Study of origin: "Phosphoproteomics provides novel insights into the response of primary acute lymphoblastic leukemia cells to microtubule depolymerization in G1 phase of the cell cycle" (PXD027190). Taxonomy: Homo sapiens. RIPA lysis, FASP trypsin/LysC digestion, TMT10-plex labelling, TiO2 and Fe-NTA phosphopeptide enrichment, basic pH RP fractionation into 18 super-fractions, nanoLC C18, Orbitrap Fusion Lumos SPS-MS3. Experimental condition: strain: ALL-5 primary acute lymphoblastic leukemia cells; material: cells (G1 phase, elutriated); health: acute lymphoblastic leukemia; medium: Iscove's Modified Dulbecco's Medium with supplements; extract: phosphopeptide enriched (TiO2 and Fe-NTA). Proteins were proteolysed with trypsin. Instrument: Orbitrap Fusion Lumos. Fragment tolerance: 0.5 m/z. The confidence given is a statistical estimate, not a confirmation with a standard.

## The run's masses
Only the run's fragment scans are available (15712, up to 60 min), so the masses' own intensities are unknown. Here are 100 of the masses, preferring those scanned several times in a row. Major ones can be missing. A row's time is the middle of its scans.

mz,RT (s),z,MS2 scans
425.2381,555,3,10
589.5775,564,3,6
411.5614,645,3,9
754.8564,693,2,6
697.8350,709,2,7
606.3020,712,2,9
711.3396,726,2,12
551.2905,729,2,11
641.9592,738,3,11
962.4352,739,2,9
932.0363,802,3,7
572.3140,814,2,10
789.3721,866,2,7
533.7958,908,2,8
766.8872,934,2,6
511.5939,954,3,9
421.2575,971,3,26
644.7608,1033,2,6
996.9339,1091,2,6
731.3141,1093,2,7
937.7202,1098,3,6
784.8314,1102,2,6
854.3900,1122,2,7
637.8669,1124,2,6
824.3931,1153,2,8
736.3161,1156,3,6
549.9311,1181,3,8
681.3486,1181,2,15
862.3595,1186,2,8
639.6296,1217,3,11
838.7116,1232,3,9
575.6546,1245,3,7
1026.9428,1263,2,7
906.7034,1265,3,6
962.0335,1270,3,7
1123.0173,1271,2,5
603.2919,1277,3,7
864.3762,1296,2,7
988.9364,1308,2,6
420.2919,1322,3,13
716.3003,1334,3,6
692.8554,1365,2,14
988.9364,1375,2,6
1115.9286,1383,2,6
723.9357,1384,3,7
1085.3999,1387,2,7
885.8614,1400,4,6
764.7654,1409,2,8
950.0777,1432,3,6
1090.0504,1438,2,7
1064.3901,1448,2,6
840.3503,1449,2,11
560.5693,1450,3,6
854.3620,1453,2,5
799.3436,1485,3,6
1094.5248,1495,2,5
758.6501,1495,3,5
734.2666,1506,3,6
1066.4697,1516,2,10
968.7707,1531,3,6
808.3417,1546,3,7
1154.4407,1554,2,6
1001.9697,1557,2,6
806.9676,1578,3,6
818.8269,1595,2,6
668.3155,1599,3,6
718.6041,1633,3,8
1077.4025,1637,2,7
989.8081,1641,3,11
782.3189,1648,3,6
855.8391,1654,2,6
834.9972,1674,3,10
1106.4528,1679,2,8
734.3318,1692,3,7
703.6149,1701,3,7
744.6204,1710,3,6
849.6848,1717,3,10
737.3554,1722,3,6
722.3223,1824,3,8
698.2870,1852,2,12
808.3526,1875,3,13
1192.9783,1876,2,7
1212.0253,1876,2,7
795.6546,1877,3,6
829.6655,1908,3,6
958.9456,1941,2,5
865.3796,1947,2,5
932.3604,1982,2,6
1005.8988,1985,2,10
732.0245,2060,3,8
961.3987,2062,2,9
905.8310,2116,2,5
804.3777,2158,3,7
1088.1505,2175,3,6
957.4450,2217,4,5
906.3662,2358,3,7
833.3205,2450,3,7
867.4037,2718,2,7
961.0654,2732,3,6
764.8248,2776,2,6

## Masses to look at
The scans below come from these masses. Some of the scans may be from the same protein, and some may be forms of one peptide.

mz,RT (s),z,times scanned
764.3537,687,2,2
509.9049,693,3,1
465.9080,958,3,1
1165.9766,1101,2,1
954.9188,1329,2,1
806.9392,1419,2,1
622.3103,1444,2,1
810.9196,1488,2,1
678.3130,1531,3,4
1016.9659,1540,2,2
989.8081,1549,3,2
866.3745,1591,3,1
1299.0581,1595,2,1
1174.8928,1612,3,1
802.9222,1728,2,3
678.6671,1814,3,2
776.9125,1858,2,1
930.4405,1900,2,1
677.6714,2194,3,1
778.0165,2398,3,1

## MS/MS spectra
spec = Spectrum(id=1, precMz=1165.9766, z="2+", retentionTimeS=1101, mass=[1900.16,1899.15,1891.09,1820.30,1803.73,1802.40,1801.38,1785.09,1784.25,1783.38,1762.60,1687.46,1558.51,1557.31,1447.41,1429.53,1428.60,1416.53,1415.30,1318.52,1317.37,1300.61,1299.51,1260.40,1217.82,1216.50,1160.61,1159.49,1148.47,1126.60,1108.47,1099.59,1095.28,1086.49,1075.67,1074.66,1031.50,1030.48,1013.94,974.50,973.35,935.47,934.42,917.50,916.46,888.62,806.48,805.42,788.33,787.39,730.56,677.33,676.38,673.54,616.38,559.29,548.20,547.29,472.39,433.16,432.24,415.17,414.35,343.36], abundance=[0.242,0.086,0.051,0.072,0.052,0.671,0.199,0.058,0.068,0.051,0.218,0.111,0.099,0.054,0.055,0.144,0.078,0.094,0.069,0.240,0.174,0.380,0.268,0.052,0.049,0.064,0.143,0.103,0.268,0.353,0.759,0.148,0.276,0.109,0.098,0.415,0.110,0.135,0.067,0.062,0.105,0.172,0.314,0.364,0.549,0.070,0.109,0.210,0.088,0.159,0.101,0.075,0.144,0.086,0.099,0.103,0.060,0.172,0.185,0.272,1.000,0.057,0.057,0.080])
Sequences that fit:
#1 [TMT6plex]-LESGGGGEGGEGT[Phospho]EEEDGAER - 99%
From: Protein arginine N-methyltransferase 6 (PRMT6, Q96LA8)
Assigned peaks:
y(4) 432.24
y(5) 547.29
y(6) 676.38
y(7) 805.42
y(8) 934.42
b(1) 343.36
b(2) 472.39
b(3) 559.29
b(4) 616.38
b(5) 673.54
b(6) 730.56
b(8) 916.46
b(10) 1030.48
b(11) 1159.49
b(12) 1216.50
y(4)-H2O 414.35
y(4)-NH3 415.17
y(10)-H3PO4 1074.66
y(12)-H3PO4 1260.40
b(13)-H3PO4 1299.51
b(14)-H3PO4 1428.60
a(8) 888.62
b(7) or y(7)-H2O 787.39
y(4) 13C 433.16
y(5) 13C 548.20
y(6) 13C 677.33
y(7) 13C 806.48
b(8) 13C 917.50
y(8) 13C 935.47
b(10) 13C 1031.50
y(10)-H3PO4 13C 1075.67

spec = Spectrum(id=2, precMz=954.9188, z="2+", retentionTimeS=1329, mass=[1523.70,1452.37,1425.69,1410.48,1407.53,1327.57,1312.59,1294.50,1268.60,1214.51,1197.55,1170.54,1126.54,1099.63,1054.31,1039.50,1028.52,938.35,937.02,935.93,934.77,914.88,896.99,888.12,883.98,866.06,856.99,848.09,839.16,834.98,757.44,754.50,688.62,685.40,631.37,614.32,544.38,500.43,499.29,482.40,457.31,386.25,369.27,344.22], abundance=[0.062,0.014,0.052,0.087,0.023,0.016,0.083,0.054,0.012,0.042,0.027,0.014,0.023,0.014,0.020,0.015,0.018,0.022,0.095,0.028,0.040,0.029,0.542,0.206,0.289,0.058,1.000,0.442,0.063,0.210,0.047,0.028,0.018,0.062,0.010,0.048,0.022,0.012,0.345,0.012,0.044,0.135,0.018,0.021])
Sequences that fit:
#1 [TMT6plex]-NISSGS[Phospho]TTS[Phospho]ADLPNR - 45%
#2 [TMT6plex]-NISSGS[Phospho]T[Phospho]TSADLPNR - 30%
#3 [TMT6plex]-NISSGS[Phospho]TT[Phospho]SADLPNR - 15%
From: Spindle and centriole-associated protein 1 (SPICE1, Q8N0Z3)
Assigned peaks (best match):
y(3) 386.25
y(4) 499.29
y(6) 685.40
b(1) 344.22
b(2) 457.31
b(3) 544.38
b(4) 631.37
b(11) 1410.48
b(12) 1523.70
y(7)-H3PO4 754.50
b(6)-H3PO4 757.44
b(7)-H2O 938.35
b(8)-H2O 1039.50
b(9)-H3PO4 1126.54
b(10)-H3PO4 1197.55
b(11)-H3PO4 1312.59
b(12)-H3PO4 1425.69
y(4) 13C 500.43

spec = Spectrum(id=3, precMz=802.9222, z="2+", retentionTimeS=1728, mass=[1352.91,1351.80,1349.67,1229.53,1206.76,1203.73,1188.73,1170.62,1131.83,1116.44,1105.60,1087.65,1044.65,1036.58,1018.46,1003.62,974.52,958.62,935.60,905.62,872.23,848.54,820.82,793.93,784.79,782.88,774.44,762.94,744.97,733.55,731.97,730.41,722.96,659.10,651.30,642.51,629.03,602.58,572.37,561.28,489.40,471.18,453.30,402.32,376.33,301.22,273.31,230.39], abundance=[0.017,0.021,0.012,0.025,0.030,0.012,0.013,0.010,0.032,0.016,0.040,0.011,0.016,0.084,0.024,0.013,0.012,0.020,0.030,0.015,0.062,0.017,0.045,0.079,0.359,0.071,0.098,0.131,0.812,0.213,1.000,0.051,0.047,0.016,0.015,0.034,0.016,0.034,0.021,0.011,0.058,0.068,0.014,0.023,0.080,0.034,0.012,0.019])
Sequences that fit:
#1 [TMT6plex]-ATS[Phospho]TSDMLLK[TMT6plex] - 99%
From: Pre-mRNA-splicing factor RBM22 (RBM22, Q9NW64)
Assigned peaks:
y(1) 376.33
y(2) 489.40
y(3) 602.58
y(4) 733.55
y(6) 935.60
y(7) 1036.58
b(1) 301.22
b(2) 402.32
b(9) 1229.53
y(8)-H3PO4 1105.60
y(9)-H3PO4 1206.76
b(3)-H3PO4 471.18
b(4)-H3PO4 572.37
b(6)-H3PO4 774.44
b(8)-H3PO4 1018.46
precursor-H2O^2 793.93

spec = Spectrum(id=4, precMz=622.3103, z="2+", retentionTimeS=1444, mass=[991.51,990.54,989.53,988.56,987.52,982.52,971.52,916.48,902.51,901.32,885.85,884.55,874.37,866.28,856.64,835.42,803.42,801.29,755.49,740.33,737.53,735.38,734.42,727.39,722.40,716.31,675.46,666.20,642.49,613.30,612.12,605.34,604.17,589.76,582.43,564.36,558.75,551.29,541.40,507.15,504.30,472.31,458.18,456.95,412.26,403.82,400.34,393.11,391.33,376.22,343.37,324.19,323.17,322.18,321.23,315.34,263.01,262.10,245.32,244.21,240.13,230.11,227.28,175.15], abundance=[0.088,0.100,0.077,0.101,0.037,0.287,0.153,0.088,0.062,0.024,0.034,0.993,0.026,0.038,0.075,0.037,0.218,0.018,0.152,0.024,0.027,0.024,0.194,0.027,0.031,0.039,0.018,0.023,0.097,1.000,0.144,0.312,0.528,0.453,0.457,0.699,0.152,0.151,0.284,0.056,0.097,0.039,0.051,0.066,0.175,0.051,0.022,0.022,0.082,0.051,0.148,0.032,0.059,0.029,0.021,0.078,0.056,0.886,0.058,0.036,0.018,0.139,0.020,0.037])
Sequences that fit:
#1 [TMT6plex]-IS[Phospho]ETLESR - 99%
From: Girdin (CCDC88A, Q3V6T2)
Assigned peaks:
y(1) 175.15
y(2) 262.10
y(3) 391.33
y(4) 504.30
y(5) 605.34
y(6) 734.42
y(7) 901.32
b(1) 343.37
b(4) 740.33
b(6) 982.52
y(2)-H2O 244.21
y(6)-H2O 716.31
y(7)-H3PO4 803.42
b(2)-H3PO4 412.26
b(3)-H3PO4 541.40
b(4)-H3PO4 642.49
b(4)-H2O 722.40
b(5)-H3PO4 755.49
b(5)-H2O 835.42
b(6)-H3PO4 884.55
b(7)-H3PO4 971.52
a(1) 315.34
precursor-H2O^2 613.30
y(6) 13C 735.38

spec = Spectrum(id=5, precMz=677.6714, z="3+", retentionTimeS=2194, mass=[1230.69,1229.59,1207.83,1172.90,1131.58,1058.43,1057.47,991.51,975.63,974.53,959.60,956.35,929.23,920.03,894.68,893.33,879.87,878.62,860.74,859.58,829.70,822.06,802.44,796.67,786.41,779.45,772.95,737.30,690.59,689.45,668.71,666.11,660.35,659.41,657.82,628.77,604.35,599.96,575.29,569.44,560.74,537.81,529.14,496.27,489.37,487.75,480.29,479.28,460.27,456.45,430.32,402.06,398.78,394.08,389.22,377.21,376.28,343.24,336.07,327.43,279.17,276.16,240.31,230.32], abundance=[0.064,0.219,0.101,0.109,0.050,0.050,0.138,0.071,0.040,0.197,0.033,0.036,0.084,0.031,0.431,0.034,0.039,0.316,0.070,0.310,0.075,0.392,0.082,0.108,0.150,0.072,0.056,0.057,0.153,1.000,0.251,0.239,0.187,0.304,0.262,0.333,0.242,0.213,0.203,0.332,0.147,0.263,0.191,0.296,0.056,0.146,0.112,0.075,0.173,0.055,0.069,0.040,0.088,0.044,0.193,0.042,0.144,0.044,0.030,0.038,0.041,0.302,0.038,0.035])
Sequences that fit:
#1 [TMT6plex]-LLGS[Phospho]VDYDGINDAITR - 99%
From: Phosphatidylinositol 4-phosphate 3-kinase C2 domain-containing subunit beta (PIK3C2B, O00750)
Assigned peaks:
y(2) 276.16
y(3) 389.22
y(4) 460.27
y(5) 575.29
y(6) 689.45
y(7) 802.44
y(8) 859.58
y(8)^2 430.32
y(9) 974.53
y(9)^2 487.75
y(10)^2 569.44
b(1) 343.24
b(2) 456.45
b(5) 779.45
b(6) 894.68
b(7) 1057.47
b(9) 1229.59
b(12)^2 786.41
b(13)^2 822.06
b(14)^2 878.62
b(15)^2 929.23
b(6)-H3PO4^2 398.78
b(7)-H3PO4 959.60
b(8)-H3PO4^2 537.81
b(9)-H3PO4 1131.58
b(12)-H3PO4^2 737.30
b(13)-H3PO4^2 772.95
b(14)-H3PO4^2 829.70
b(15)-H2O^2 920.03
y(6) 13C 690.59
y(8) 13C 860.74
y(9) 13C 975.63
b(7) 13C 1058.43
b(9) 13C 1230.69

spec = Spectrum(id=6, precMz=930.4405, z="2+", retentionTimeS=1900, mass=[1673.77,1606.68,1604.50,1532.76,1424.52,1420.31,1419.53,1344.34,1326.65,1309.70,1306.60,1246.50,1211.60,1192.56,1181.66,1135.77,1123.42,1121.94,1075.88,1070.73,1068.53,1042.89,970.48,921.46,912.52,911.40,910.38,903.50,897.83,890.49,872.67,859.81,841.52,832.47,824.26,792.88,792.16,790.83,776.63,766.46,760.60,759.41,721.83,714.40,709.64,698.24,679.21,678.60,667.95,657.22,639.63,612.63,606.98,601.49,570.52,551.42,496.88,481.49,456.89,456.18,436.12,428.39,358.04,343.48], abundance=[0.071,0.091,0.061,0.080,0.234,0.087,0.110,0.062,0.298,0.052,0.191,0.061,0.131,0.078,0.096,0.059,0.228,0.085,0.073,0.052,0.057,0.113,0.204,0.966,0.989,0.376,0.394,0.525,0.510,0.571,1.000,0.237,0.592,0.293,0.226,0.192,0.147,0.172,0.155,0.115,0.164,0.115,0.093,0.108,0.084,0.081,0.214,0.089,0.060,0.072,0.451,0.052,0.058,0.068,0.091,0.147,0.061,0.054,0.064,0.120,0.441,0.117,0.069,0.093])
Sequences that fit:
#1 [TMT6plex]-LINS[Phospho]SDELQDNFR - 65%
#2 [TMT6plex]-LINSS[Phospho]DELQDNFR - 30%
From: Myotubularin-related protein 12 (MTMR12, Q9C0I1)
Assigned peaks (best match):
y(3) 436.12
y(5) 679.21
y(6) 792.16
y(9) 1123.42
y(12)^2 759.41
b(2) 456.18
b(5) 824.26
b(7) 1068.53
b(9) 1309.70
b(10) 1424.52
y(10)-H3PO4 1192.56
y(11)-H3PO4 1306.60
y(12)-H3PO4 1419.53
b(7)-H3PO4 970.48
b(9)-H3PO4 1211.60
b(10)-H3PO4 1326.65
a(2) 428.39

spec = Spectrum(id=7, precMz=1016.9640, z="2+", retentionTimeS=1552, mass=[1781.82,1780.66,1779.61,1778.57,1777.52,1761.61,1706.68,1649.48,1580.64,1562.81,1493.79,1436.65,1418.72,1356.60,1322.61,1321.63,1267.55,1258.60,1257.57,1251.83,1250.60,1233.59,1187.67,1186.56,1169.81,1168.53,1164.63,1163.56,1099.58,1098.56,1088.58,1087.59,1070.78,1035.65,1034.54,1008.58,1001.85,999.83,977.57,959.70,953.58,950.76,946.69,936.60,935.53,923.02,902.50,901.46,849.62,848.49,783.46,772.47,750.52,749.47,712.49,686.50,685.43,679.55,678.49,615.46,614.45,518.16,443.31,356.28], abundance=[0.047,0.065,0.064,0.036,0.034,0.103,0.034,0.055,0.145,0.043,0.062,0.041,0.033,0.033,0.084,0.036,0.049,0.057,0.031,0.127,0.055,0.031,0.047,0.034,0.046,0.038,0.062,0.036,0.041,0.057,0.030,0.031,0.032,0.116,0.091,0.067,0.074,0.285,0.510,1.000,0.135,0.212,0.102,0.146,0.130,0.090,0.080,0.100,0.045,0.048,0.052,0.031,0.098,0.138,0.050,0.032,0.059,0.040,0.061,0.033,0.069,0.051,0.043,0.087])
Sequences that fit:
#1 [TMT6plex]-GSS[Phospho]GNASEVSVAC[Carbamidomethyl]LTER - 50%
#2 [TMT6plex]-GS[Phospho]SGNASEVSVAC[Carbamidomethyl]LTER - 50%
From: Cytospin-A (SPECC1L, Q69YQ0)
Assigned peaks (best match):
y(5) 678.49
y(6) 749.47
y(7) 848.49
y(8) 935.53
y(9) 1034.54
y(10) 1163.56
y(11) 1250.60
y(12) 1321.63
b(5) 712.49
b(6) 783.46
b(9) 1098.56
y(11)-NH3 1233.59
y(13)-NH3 1418.72
b(2)-H2O 356.28
b(3)-H3PO4 443.31
b(5)-H3PO4 614.45
b(6)-H3PO4 685.43
b(7)-H3PO4 772.47
b(8)-H3PO4 901.46
b(10)-H3PO4 1087.59
b(10)-NH3 1168.53
b(11)-H3PO4 1186.56
b(11)-NH3 1267.55
b(12)-H3PO4 1257.57
b(5)-H3PO4 13C 615.46
b(6)-H3PO4 13C 686.50
b(9) 13C 1099.58

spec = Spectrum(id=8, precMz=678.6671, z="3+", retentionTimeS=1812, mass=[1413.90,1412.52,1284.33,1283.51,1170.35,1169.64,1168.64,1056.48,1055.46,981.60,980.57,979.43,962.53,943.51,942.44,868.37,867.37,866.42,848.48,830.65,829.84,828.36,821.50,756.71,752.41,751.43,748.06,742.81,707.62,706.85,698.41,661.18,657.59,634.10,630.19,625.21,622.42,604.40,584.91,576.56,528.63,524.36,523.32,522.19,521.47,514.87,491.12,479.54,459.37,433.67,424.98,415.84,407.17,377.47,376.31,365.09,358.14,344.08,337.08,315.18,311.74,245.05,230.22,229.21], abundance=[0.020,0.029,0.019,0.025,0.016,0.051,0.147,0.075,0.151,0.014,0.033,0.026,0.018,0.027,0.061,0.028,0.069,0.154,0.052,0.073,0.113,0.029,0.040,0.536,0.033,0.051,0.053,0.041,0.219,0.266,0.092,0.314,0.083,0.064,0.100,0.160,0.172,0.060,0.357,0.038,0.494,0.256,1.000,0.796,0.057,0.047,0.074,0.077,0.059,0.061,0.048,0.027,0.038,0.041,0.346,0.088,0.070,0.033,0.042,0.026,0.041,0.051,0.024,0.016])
Sequences that fit:
#1 [TMT6plex]-SSS[Phospho]QENLLDEVM[Oxidation]K[TMT6plex] - 45%
#2 [TMT6plex]-SS[Phospho]SQENLLDEVM[Oxidation]K[TMT6plex] - 35%
#3 [TMT6plex]-S[Phospho]SSQENLLDEVM[Oxidation]K[TMT6plex] - 20%
From: Girdin (CCDC88A, Q3V6T2)
Assigned peaks (best match):
y(1) 376.31
y(2) 523.32
y(3) 622.42
y(3)^2 311.74
y(4) 751.43
y(5) 866.42
y(6) 979.43
b(5) 828.36
b(6) 942.44
b(7) 1055.46
b(7)^2 528.63
b(8) 1168.64
b(8)^2 584.91
b(9) 1283.51
b(10) 1412.52
b(10)^2 706.85
b(11)^2 756.71
b(12)^2 829.84
y(5)-H2O 848.48
b(10)-H3PO4^2 657.59
y(1) 13C 377.47
y(2) 13C 524.36
y(5) 13C 867.37
b(6) 13C 943.51
b(7) 13C 1056.48
b(8) 13C 1169.64
b(9) 13C 1284.33

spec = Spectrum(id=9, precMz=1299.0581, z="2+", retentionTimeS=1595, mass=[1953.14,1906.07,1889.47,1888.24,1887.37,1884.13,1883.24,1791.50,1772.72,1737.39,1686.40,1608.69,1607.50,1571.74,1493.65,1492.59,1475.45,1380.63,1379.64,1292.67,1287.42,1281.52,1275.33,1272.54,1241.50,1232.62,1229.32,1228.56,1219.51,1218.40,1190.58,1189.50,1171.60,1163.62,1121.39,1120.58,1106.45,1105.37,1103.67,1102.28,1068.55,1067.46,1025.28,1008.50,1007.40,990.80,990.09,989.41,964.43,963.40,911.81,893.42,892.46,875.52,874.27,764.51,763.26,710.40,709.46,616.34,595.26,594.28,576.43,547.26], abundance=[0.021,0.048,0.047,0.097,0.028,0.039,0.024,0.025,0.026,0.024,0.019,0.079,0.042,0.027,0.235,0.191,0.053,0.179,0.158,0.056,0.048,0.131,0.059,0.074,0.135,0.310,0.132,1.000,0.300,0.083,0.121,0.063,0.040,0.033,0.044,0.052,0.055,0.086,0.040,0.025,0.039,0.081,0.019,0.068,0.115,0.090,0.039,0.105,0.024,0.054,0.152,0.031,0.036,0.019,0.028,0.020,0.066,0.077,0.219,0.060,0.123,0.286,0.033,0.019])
Sequences that fit:
#1 [TMT6plex]-DTTS[Phospho]FEDISPQGVSDDSSTGSR - 90%
From: Girdin (CCDC88A, Q3V6T2)
Assigned peaks:
y(6) 594.28
y(7) 709.46
y(11) 1067.46
y(13) 1292.67
y(14) 1379.64
y(15) 1492.59
b(3) 547.26
b(7) 1105.37
b(8) 1218.40
b(4)-H3PO4 616.34
b(5)-H3PO4 763.26
b(6)-H3PO4 892.46
b(7)-H3PO4 1007.40
b(8)-H3PO4 1120.58
b(9)-H2O 1287.42
b(16)-H3PO4 1906.07
a(8) 1190.58
y(6) 13C 595.26
y(7) 13C 710.40
b(7)-H3PO4 13C 1008.50
y(11) 13C 1068.55
b(7) 13C 1106.45
b(8)-H3PO4 13C 1121.39

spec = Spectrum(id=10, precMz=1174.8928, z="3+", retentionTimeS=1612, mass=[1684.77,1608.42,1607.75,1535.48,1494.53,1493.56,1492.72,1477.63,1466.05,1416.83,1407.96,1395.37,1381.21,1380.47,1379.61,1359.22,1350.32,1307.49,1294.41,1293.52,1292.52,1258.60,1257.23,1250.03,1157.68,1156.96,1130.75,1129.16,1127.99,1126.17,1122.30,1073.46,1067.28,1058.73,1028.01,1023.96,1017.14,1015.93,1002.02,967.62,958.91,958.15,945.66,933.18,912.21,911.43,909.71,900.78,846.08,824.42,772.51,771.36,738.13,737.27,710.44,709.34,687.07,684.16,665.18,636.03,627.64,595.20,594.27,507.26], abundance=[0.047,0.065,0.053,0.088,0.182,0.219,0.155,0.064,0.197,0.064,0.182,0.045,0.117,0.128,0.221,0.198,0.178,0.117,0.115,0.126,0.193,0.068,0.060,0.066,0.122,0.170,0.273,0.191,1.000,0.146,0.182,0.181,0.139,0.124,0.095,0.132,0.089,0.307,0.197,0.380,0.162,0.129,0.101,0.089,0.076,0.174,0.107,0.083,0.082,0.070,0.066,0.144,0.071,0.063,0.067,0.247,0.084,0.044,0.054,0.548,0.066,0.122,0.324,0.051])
Against scan 9, this peptide measures about 925.55 Da heavier. The peaks in common include that scan's y(6), y(7), y(13), y(14) and y(15).
Sequences that fit:
#1 [TMT6plex]-QLVNNK[TMT6plex]DTTS[Phospho]FEDISPQGVSDDSSTGSR - 70%
#2 [TMT6plex]-QLVNNK[TMT6plex]DTT[Phospho]SFEDISPQGVSDDSSTGSR - 15%
#3 [TMT6plex]-QLVNNK[TMT6plex]DT[Phospho]TSFEDISPQGVSDDSSTGSR - 10%
From: Girdin (CCDC88A, Q3V6T2)
Assigned peaks (best match):
y(5) 507.26
y(6) 594.27
y(7) 709.34
y(8) 824.42
y(9) 911.43
y(13) 1292.52
y(14) 1379.61
y(15) 1492.72
y(16) 1607.75
b(7)^2 636.03
b(13)^2 1015.93
b(18)^2 1257.23
b(20)^2 1350.32
b(21)^2 1407.96
b(10)-H3PO4^2 771.36
b(12)-H3PO4^2 909.71
y(6) 13C 595.20
y(7) 13C 710.44
y(13) 13C 1293.52
y(14) 13C 1380.47

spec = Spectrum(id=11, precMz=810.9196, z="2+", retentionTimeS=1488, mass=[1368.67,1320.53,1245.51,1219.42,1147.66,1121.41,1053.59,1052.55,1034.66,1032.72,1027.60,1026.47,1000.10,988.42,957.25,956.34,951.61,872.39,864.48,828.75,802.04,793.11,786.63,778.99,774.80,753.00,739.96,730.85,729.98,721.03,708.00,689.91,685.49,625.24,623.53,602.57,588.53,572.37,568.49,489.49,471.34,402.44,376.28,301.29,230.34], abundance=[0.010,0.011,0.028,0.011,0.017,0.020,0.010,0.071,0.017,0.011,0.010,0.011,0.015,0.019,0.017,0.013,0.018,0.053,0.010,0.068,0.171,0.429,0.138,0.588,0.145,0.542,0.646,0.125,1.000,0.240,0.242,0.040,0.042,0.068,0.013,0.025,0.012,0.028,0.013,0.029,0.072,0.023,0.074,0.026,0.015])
Relative to scan 3, this peptide measures about 15.99 Da heavier. Shared peaks include scan 3's b(1), b(2), y(1), y(2) and y(3). Moved by the same mass: that scan's b(9) to 1245.51, y(7) to 1052.55.
Sequences that fit:
#1 [TMT6plex]-ATS[Phospho]TSDM[Oxidation]LLK[TMT6plex] - 90%
From: Pre-mRNA-splicing factor RBM22 (RBM22, Q9NW64)
Assigned peaks:
y(1) 376.28
y(2) 489.49
y(3) 602.57
y(7) 1052.55
b(1) 301.29
b(2) 402.44
b(6) 872.39
b(9) 1245.51
b(3)-H3PO4 471.34
b(4)-H3PO4 572.37
b(9)-H3PO4 1147.66
precursor-H2O^2 802.04
y(7) 13C 1053.59

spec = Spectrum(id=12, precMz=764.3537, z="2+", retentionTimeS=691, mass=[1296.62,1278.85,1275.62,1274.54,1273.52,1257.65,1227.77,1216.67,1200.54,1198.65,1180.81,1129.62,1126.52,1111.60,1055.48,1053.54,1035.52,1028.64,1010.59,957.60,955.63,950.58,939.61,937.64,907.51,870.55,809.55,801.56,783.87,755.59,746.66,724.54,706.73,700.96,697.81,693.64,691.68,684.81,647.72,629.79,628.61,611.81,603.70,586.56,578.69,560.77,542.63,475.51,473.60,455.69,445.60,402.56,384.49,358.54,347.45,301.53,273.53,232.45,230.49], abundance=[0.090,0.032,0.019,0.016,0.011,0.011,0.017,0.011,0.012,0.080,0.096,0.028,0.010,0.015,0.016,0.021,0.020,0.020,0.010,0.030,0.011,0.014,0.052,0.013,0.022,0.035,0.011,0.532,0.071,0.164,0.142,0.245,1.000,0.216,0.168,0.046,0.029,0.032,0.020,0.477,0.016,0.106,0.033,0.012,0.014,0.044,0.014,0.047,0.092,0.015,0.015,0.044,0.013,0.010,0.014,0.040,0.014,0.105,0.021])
Sequences that fit:
#1 [TMT6plex]-ATASS[Phospho]PTQQDGR - 95%
From: Centrosome-associated protein CEP250 (CEP250, Q9BV73)
Assigned peaks:
y(2) 232.45
y(3) 347.45
y(4) 475.51
y(5) 603.70
y(7) 801.56
b(1) 301.53
b(2) 402.56
b(3) 473.60
b(4) 560.77
y(8)-H3PO4 870.55
y(9)-H3PO4 957.60
b(5)-H3PO4 629.79
b(10)-H2O 1278.85
precursor-H2O^2 755.59

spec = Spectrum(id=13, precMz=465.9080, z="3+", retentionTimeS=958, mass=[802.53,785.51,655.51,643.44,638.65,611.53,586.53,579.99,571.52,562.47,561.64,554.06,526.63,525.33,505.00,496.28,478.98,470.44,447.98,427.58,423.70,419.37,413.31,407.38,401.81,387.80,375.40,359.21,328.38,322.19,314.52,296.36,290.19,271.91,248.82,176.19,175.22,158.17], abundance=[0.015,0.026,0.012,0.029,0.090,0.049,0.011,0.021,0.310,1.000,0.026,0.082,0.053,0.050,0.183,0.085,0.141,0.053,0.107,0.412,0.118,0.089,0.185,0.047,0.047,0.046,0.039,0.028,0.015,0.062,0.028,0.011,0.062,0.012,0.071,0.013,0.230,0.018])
Sequences that fit:
#1 [TMT6plex]-RVGLFHS[Phospho]DR - 99%
From: Polyhomeotic-like protein 2 (PHC2, Q8IXK0)
Assigned peaks:
y(1) 175.22
y(2) 290.19
y(6)^2 427.58
b(4) 655.51
b(5) 802.53
b(5)^2 401.81
b(6)^2 470.44
b(7)^2 554.06
b(8)^2 611.53
y(3)-H3PO4 359.21
y(4)-H3PO4 496.28
y(4)-H3PO4^2 248.82
y(5)-H3PO4 643.44
y(5)-H3PO4^2 322.19
y(7)-H3PO4^2 407.38
b(3)-NH3 525.33
b(5)-NH3 785.51
b(7)-H3PO4^2 505.00
b(8)-H3PO4^2 562.47
b(8)-H3PO4^3 375.40

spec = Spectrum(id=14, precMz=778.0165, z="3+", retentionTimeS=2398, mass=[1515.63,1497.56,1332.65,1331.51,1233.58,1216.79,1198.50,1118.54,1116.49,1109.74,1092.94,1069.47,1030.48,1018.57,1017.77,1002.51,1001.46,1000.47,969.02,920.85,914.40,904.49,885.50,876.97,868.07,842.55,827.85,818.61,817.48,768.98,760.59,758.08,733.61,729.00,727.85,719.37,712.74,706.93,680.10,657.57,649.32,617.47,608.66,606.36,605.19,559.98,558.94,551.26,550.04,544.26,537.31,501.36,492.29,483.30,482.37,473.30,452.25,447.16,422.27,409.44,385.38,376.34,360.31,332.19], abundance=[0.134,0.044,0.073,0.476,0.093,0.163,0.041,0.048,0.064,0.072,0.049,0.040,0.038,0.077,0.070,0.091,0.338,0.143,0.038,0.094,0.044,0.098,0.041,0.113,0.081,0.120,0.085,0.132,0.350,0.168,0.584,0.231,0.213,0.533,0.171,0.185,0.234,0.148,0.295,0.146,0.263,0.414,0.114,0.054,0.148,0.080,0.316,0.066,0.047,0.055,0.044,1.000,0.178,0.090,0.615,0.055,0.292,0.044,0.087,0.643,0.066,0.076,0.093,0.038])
Sequences that fit:
#1 [TMT6plex]-DLFS[Phospho]LDSEDPSPAS[Phospho]PPLR - 95%
#2 [TMT6plex]-DLFSLDS[Phospho]EDPSPAS[Phospho]PPLR - 5%
From: PAXIP1-associated glutamate-rich protein 1 (PAGR1, Q9BTK6)
Assigned peaks (best match):
y(3) 385.38
y(4) 482.37
y(5) 649.32
y(7) 817.48
y(7)^2 409.44
y(8) 904.49
y(9) 1001.46
y(9)^2 501.36
y(10) 1116.49
y(10)^2 558.94
b(3) 605.19
b(5) 885.50
b(6) 1000.47
b(8) 1216.79
b(9) 1331.51
b(11) 1515.63
b(13)^2 842.55
y(5)-H3PO4 551.26
y(7)-H3PO4 719.37
y(7)-H3PO4^2 360.31
y(9)-H2O^2 492.29
y(10)-H3PO4 1018.57
b(7)-H2O 1069.47
b(8)-H3PO4 1118.54
b(8)-H2O 1198.50
b(9)-H3PO4 1233.58
b(9)-H3PO4^2 617.47
b(11)-H2O 1497.56
b(12)-H3PO4^2 758.08
b(14)-H3PO4^2 876.97
b(17)-H3PO4^2 1030.48
y(4) 13C 483.30
b(3) 13C 606.36
y(7) 13C 818.61
y(9) 13C 1002.51

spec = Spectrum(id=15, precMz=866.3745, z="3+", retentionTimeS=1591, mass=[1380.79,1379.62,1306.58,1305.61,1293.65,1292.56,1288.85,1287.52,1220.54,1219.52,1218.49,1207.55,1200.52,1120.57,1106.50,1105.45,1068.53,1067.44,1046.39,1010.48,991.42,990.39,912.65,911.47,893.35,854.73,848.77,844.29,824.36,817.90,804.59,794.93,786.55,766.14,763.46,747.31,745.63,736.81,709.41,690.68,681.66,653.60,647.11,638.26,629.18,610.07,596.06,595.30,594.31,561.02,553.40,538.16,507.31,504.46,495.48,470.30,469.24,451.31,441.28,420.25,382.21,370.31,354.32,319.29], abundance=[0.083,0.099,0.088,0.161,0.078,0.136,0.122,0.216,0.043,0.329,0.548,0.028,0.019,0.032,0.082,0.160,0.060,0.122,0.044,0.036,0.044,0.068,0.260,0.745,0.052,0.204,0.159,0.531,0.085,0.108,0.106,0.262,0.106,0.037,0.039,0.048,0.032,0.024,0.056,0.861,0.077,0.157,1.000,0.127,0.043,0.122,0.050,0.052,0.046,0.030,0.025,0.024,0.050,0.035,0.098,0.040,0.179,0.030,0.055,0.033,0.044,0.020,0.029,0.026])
Same neutral mass as scan 9, in a different charge state and at about the same time. Shared peaks include that scan's b(7), b(8), y(6), y(7), y(11), y(13) and y(14).
Sequences that fit:
#1 [TMT6plex]-DTTS[Phospho]FEDISPQGVSDDSSTGSR - 60%
#2 [TMT6plex]-DTT[Phospho]SFEDISPQGVSDDSSTGSR - 20%
#3 [TMT6plex]-DT[Phospho]TSFEDISPQGVSDDSSTGSR - 20%
From: Girdin (CCDC88A, Q3V6T2)
Assigned peaks (best match):
y(3) 319.29
y(4) 420.25
y(5) 507.31
y(6) 594.31
y(7) 709.41
y(8) 824.36
y(9) 911.47
y(10) 1010.48
y(11) 1067.44
y(13) 1292.56
y(13)^2 647.11
y(14) 1379.62
y(14)^2 690.68
y(16)^2 804.59
b(6) 990.39
b(7) 1105.45
b(8) 1218.49
b(8)^2 610.07
b(9) 1305.61
b(13)^2 844.29
y(9)-H2O 893.35
b(5)-H3PO4 763.46
b(8)-H3PO4 1120.57
b(8)-H2O 1200.52
b(9)-H3PO4 1207.55
b(9)-H2O 1287.52
y(13)-NH3^2 or y(13)-H2O^2 638.26
y(9) 13C 912.65
b(6) 13C 991.42
y(11) 13C 1068.53
b(7) 13C 1106.50
b(8) 13C 1219.52
y(13) 13C 1293.65
b(9) 13C 1306.58
y(14) 13C 1380.79

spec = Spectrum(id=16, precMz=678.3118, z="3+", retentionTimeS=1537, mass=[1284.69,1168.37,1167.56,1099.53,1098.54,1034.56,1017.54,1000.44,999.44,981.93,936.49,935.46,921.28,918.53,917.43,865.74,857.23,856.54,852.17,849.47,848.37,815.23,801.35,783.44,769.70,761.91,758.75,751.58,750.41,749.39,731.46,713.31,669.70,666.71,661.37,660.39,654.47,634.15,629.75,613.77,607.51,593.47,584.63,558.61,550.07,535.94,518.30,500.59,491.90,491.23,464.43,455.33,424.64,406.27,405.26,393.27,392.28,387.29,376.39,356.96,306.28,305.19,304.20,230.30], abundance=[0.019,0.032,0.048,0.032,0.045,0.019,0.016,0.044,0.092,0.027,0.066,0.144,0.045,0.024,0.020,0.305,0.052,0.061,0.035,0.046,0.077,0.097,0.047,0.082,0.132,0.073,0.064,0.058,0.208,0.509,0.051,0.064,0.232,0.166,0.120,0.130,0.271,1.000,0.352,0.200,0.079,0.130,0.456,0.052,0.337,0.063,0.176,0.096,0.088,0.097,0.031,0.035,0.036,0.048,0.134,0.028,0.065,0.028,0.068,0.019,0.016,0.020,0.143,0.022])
Sequences that fit:
#1 [TMT6plex]-GSS[Phospho]GNASEVSVAC[Carbamidomethyl]LTER - 50%
#2 [TMT6plex]-GS[Phospho]SGNASEVSVAC[Carbamidomethyl]LTER - 45%
From: Cytospin-A (SPECC1L, Q69YQ0)
Assigned peaks (best match):
y(2) 304.20
y(3) 405.26
y(4) 518.30
y(6) 749.39
y(7) 848.37
y(8) 935.46
y(9) 1034.56
b(6) 783.44
b(8) 999.44
b(9) 1098.54
b(9)^2 550.07
b(10)^2 593.47
b(11) 1284.69
b(14)^2 815.23
b(15)^2 865.74
y(3)-H2O 387.29
y(5)-H2O 660.39
y(6)-H2O 731.46
b(8)-H2O^2 491.23
b(10)-H2O 1167.56
b(10)-H2O^2 584.63
b(11)-H2O^2 634.15
b(12)-H3PO4^2 629.75
b(15)-H2O^2 856.54
b(8)^2 or b(9)-H3PO4^2 500.59
y(3) 13C 406.27
y(6) 13C 750.41
y(7) 13C 849.47
y(8) 13C 936.49
b(9) 13C 1099.53
b(10)-H2O 13C 1168.37

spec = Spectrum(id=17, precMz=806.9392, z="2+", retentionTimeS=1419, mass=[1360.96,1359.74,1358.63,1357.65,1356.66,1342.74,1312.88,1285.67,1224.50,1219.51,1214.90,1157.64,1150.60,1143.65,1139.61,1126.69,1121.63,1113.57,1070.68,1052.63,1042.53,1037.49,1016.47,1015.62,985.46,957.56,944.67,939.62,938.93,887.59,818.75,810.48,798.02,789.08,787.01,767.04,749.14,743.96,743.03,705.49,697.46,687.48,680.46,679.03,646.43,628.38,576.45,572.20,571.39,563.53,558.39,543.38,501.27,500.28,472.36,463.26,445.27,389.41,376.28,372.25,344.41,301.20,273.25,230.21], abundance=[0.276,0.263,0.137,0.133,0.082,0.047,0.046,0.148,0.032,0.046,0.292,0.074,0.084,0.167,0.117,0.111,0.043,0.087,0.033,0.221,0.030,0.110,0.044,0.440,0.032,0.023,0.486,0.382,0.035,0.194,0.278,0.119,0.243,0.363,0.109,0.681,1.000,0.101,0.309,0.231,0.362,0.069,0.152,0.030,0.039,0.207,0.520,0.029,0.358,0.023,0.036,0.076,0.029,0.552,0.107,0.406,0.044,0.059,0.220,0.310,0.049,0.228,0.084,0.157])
Sequences that fit:
#1 [TMT6plex]-AAQAGS[Phospho]LEISK[TMT6plex] - 99%
From: Centrosome-associated protein CEP250 (CEP250, Q9BV73)
Assigned peaks:
y(1) 376.28
y(2) 463.26
y(3) 576.45
y(4) 705.49
y(6) 985.46
y(7) 1042.53
y(8) 1113.57
b(1) 301.20
b(2) 372.25
b(3) 500.28
b(4) 571.39
b(5) 628.38
b(8) 1037.49
b(9) 1150.60
y(2)-H2O 445.27
y(3)-H2O 558.39
y(4)-H2O 687.48
y(6)-H3PO4 887.59
y(7)-H3PO4 944.67
y(8)-H3PO4 1015.62
y(9)-H3PO4 1143.65
b(6)-H3PO4 697.46
b(7)-H3PO4 810.48
b(8)-H3PO4 939.62
b(9)-H3PO4 1052.63
b(10)-H3PO4 1139.61
b(10)-H2O 1219.51
a(1) 273.25
a(2) 344.41
a(3) 472.36
a(4) 543.38
precursor-H2O^2 798.02
b(3) 13C 501.27
b(4) 13C 572.20
y(8)-H3PO4 13C 1016.47

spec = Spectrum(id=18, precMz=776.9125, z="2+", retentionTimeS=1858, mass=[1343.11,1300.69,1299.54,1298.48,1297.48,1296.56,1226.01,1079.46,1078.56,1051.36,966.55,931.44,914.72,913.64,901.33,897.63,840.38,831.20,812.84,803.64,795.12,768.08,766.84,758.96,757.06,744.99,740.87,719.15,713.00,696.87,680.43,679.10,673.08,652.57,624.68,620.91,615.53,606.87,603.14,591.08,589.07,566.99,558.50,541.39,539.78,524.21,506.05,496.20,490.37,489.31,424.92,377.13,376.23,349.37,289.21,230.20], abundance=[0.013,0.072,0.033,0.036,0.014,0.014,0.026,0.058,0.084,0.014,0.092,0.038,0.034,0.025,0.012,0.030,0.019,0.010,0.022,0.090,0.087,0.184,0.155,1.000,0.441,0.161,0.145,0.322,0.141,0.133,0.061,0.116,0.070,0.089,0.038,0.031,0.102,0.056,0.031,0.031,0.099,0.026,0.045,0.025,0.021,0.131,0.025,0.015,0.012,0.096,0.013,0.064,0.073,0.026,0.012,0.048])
Sequences that fit:
#1 [TMT6plex]-FFQSTGS[Phospho]LK[TMT6plex] - 98%
From: DNA mismatch repair protein Msh3 (MSH3, P20585)
Assigned peaks:
y(1) 376.23
y(2) 489.31
y(8)^2 589.07
b(1) 377.13
b(2) 524.21
b(5) 840.38
y(3)-H3PO4 558.50
y(7)-H3PO4 931.44
y(8)-H3PO4 1078.56
y(8)-H3PO4^2 539.78
b(7)-H3PO4 966.55
b(8)-H3PO4 1079.46
a(2) 496.20
precursor-H2O^2 768.08
y(2) 13C 490.37

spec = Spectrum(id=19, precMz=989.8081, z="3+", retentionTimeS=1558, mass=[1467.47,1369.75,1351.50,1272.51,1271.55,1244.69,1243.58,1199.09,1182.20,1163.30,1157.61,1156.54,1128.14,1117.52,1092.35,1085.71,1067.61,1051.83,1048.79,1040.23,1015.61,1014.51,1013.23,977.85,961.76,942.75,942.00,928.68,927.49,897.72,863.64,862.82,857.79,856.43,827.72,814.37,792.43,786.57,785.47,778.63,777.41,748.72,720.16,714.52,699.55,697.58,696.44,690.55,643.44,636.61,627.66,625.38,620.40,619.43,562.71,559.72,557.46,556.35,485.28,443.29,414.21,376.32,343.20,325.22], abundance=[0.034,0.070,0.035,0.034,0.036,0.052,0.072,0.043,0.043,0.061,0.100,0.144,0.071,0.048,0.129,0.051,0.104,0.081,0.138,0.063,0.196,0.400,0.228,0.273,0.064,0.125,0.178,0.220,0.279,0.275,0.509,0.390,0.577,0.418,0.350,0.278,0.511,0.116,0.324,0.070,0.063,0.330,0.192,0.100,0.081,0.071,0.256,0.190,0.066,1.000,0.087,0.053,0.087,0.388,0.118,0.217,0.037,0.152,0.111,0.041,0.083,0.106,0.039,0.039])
Sequences that fit: unassigned

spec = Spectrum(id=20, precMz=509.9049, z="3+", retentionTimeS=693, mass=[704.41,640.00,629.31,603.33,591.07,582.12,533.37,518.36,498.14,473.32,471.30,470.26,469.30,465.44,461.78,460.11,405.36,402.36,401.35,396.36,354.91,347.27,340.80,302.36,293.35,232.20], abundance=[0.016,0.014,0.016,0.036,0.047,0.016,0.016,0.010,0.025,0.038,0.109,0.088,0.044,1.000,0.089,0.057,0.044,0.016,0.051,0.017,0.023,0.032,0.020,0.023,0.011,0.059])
The same neutral mass as scan 12, in a different charge state and at about the same time. Recurring here: that scan's b(3), y(2), y(3) and y(5).
Sequences that fit:
#1 [TMT6plex]-ATASS[Phospho]PTQQDGR - 60%
#2 [TMT6plex]-ATAS[Phospho]SPTQQDGR - 30%
From: Centrosome-associated protein CEP250 (CEP250, Q9BV73)
Assigned peaks (best match):
y(2) 232.20
y(3) 347.27
y(5) 603.33
y(5)^2 302.36
y(6) 704.41
y(7)^2 401.35
b(3) 473.32

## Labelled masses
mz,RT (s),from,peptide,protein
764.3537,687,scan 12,[TMT6plex]-ATASS[Phospho]PTQQDGR,CEP250
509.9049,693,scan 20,[TMT6plex]-ATASS[Phospho]PTQQDGR (site uncertain),CEP250
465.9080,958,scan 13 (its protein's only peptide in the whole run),[TMT6plex]-RVGLFHS[Phospho]DR,PHC2 (rests on one peptide)
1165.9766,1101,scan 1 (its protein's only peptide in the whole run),[TMT6plex]-LESGGGGEGGEGT[Phospho]EEEDGAER,PRMT6 (rests on one peptide)
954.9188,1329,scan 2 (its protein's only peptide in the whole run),[TMT6plex]-NISSGS[Phospho]TTS[Phospho]ADLPNR (site uncertain),SPICE1 (rests on one peptide)
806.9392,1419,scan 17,[TMT6plex]-AAQAGS[Phospho]LEISK[TMT6plex],CEP250
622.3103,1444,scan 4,[TMT6plex]-IS[Phospho]ETLESR,CCDC88A
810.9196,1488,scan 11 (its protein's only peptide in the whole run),[TMT6plex]-ATS[Phospho]TSDM[Oxidation]LLK[TMT6plex],RBM22 (rests on one peptide)
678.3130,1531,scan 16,[TMT6plex]-GSS[Phospho]GNASEVSVAC[Carbamidomethyl]LTER (site uncertain),SPECC1L
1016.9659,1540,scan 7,[TMT6plex]-GSS[Phospho]GNASEVSVAC[Carbamidomethyl]LTER (site uncertain),SPECC1L
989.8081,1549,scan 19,unknown,-
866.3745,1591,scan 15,[TMT6plex]-DTTS[Phospho]FEDISPQGVSDDSSTGSR (site uncertain),CCDC88A
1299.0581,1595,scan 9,[TMT6plex]-DTTS[Phospho]FEDISPQGVSDDSSTGSR,CCDC88A
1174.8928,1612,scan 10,[TMT6plex]-QLVNNK[TMT6plex]DTTS[Phospho]FEDISPQGVSDDSSTGSR (site uncertain),CCDC88A
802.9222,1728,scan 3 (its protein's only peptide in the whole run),[TMT6plex]-ATS[Phospho]TSDMLLK[TMT6plex],RBM22 (rests on one peptide)
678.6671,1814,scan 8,[TMT6plex]-SSS[Phospho]QENLLDEVM[Oxidation]K[TMT6plex] (site uncertain),CCDC88A
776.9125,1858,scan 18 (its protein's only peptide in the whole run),[TMT6plex]-FFQSTGS[Phospho]LK[TMT6plex],MSH3 (rests on one peptide)
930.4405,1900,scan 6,[TMT6plex]-LINS[Phospho]SDELQDNFR (site uncertain),MTMR12
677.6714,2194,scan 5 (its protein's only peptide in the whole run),[TMT6plex]-LLGS[Phospho]VDYDGINDAITR,PIK3C2B (rests on one peptide)
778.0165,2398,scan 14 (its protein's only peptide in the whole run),[TMT6plex]-DLFS[Phospho]LDSEDPSPAS[Phospho]PPLR (site uncertain),PAGR1 (rests on one peptide)

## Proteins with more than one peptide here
- Scans 4, 8, 9, 10 and 15: 4 peptides of Girdin (CCDC88A, Q3V6T2). These scans cover residues 1552-1579, 1660-1667 and 1700-1712 of its 1871 residues.
- Scans 12, 17 and 20: 2 peptides of Centrosome-associated protein CEP250 (CEP250, Q9BV73). These scans cover residues 2317-2339 of its 2442 residues.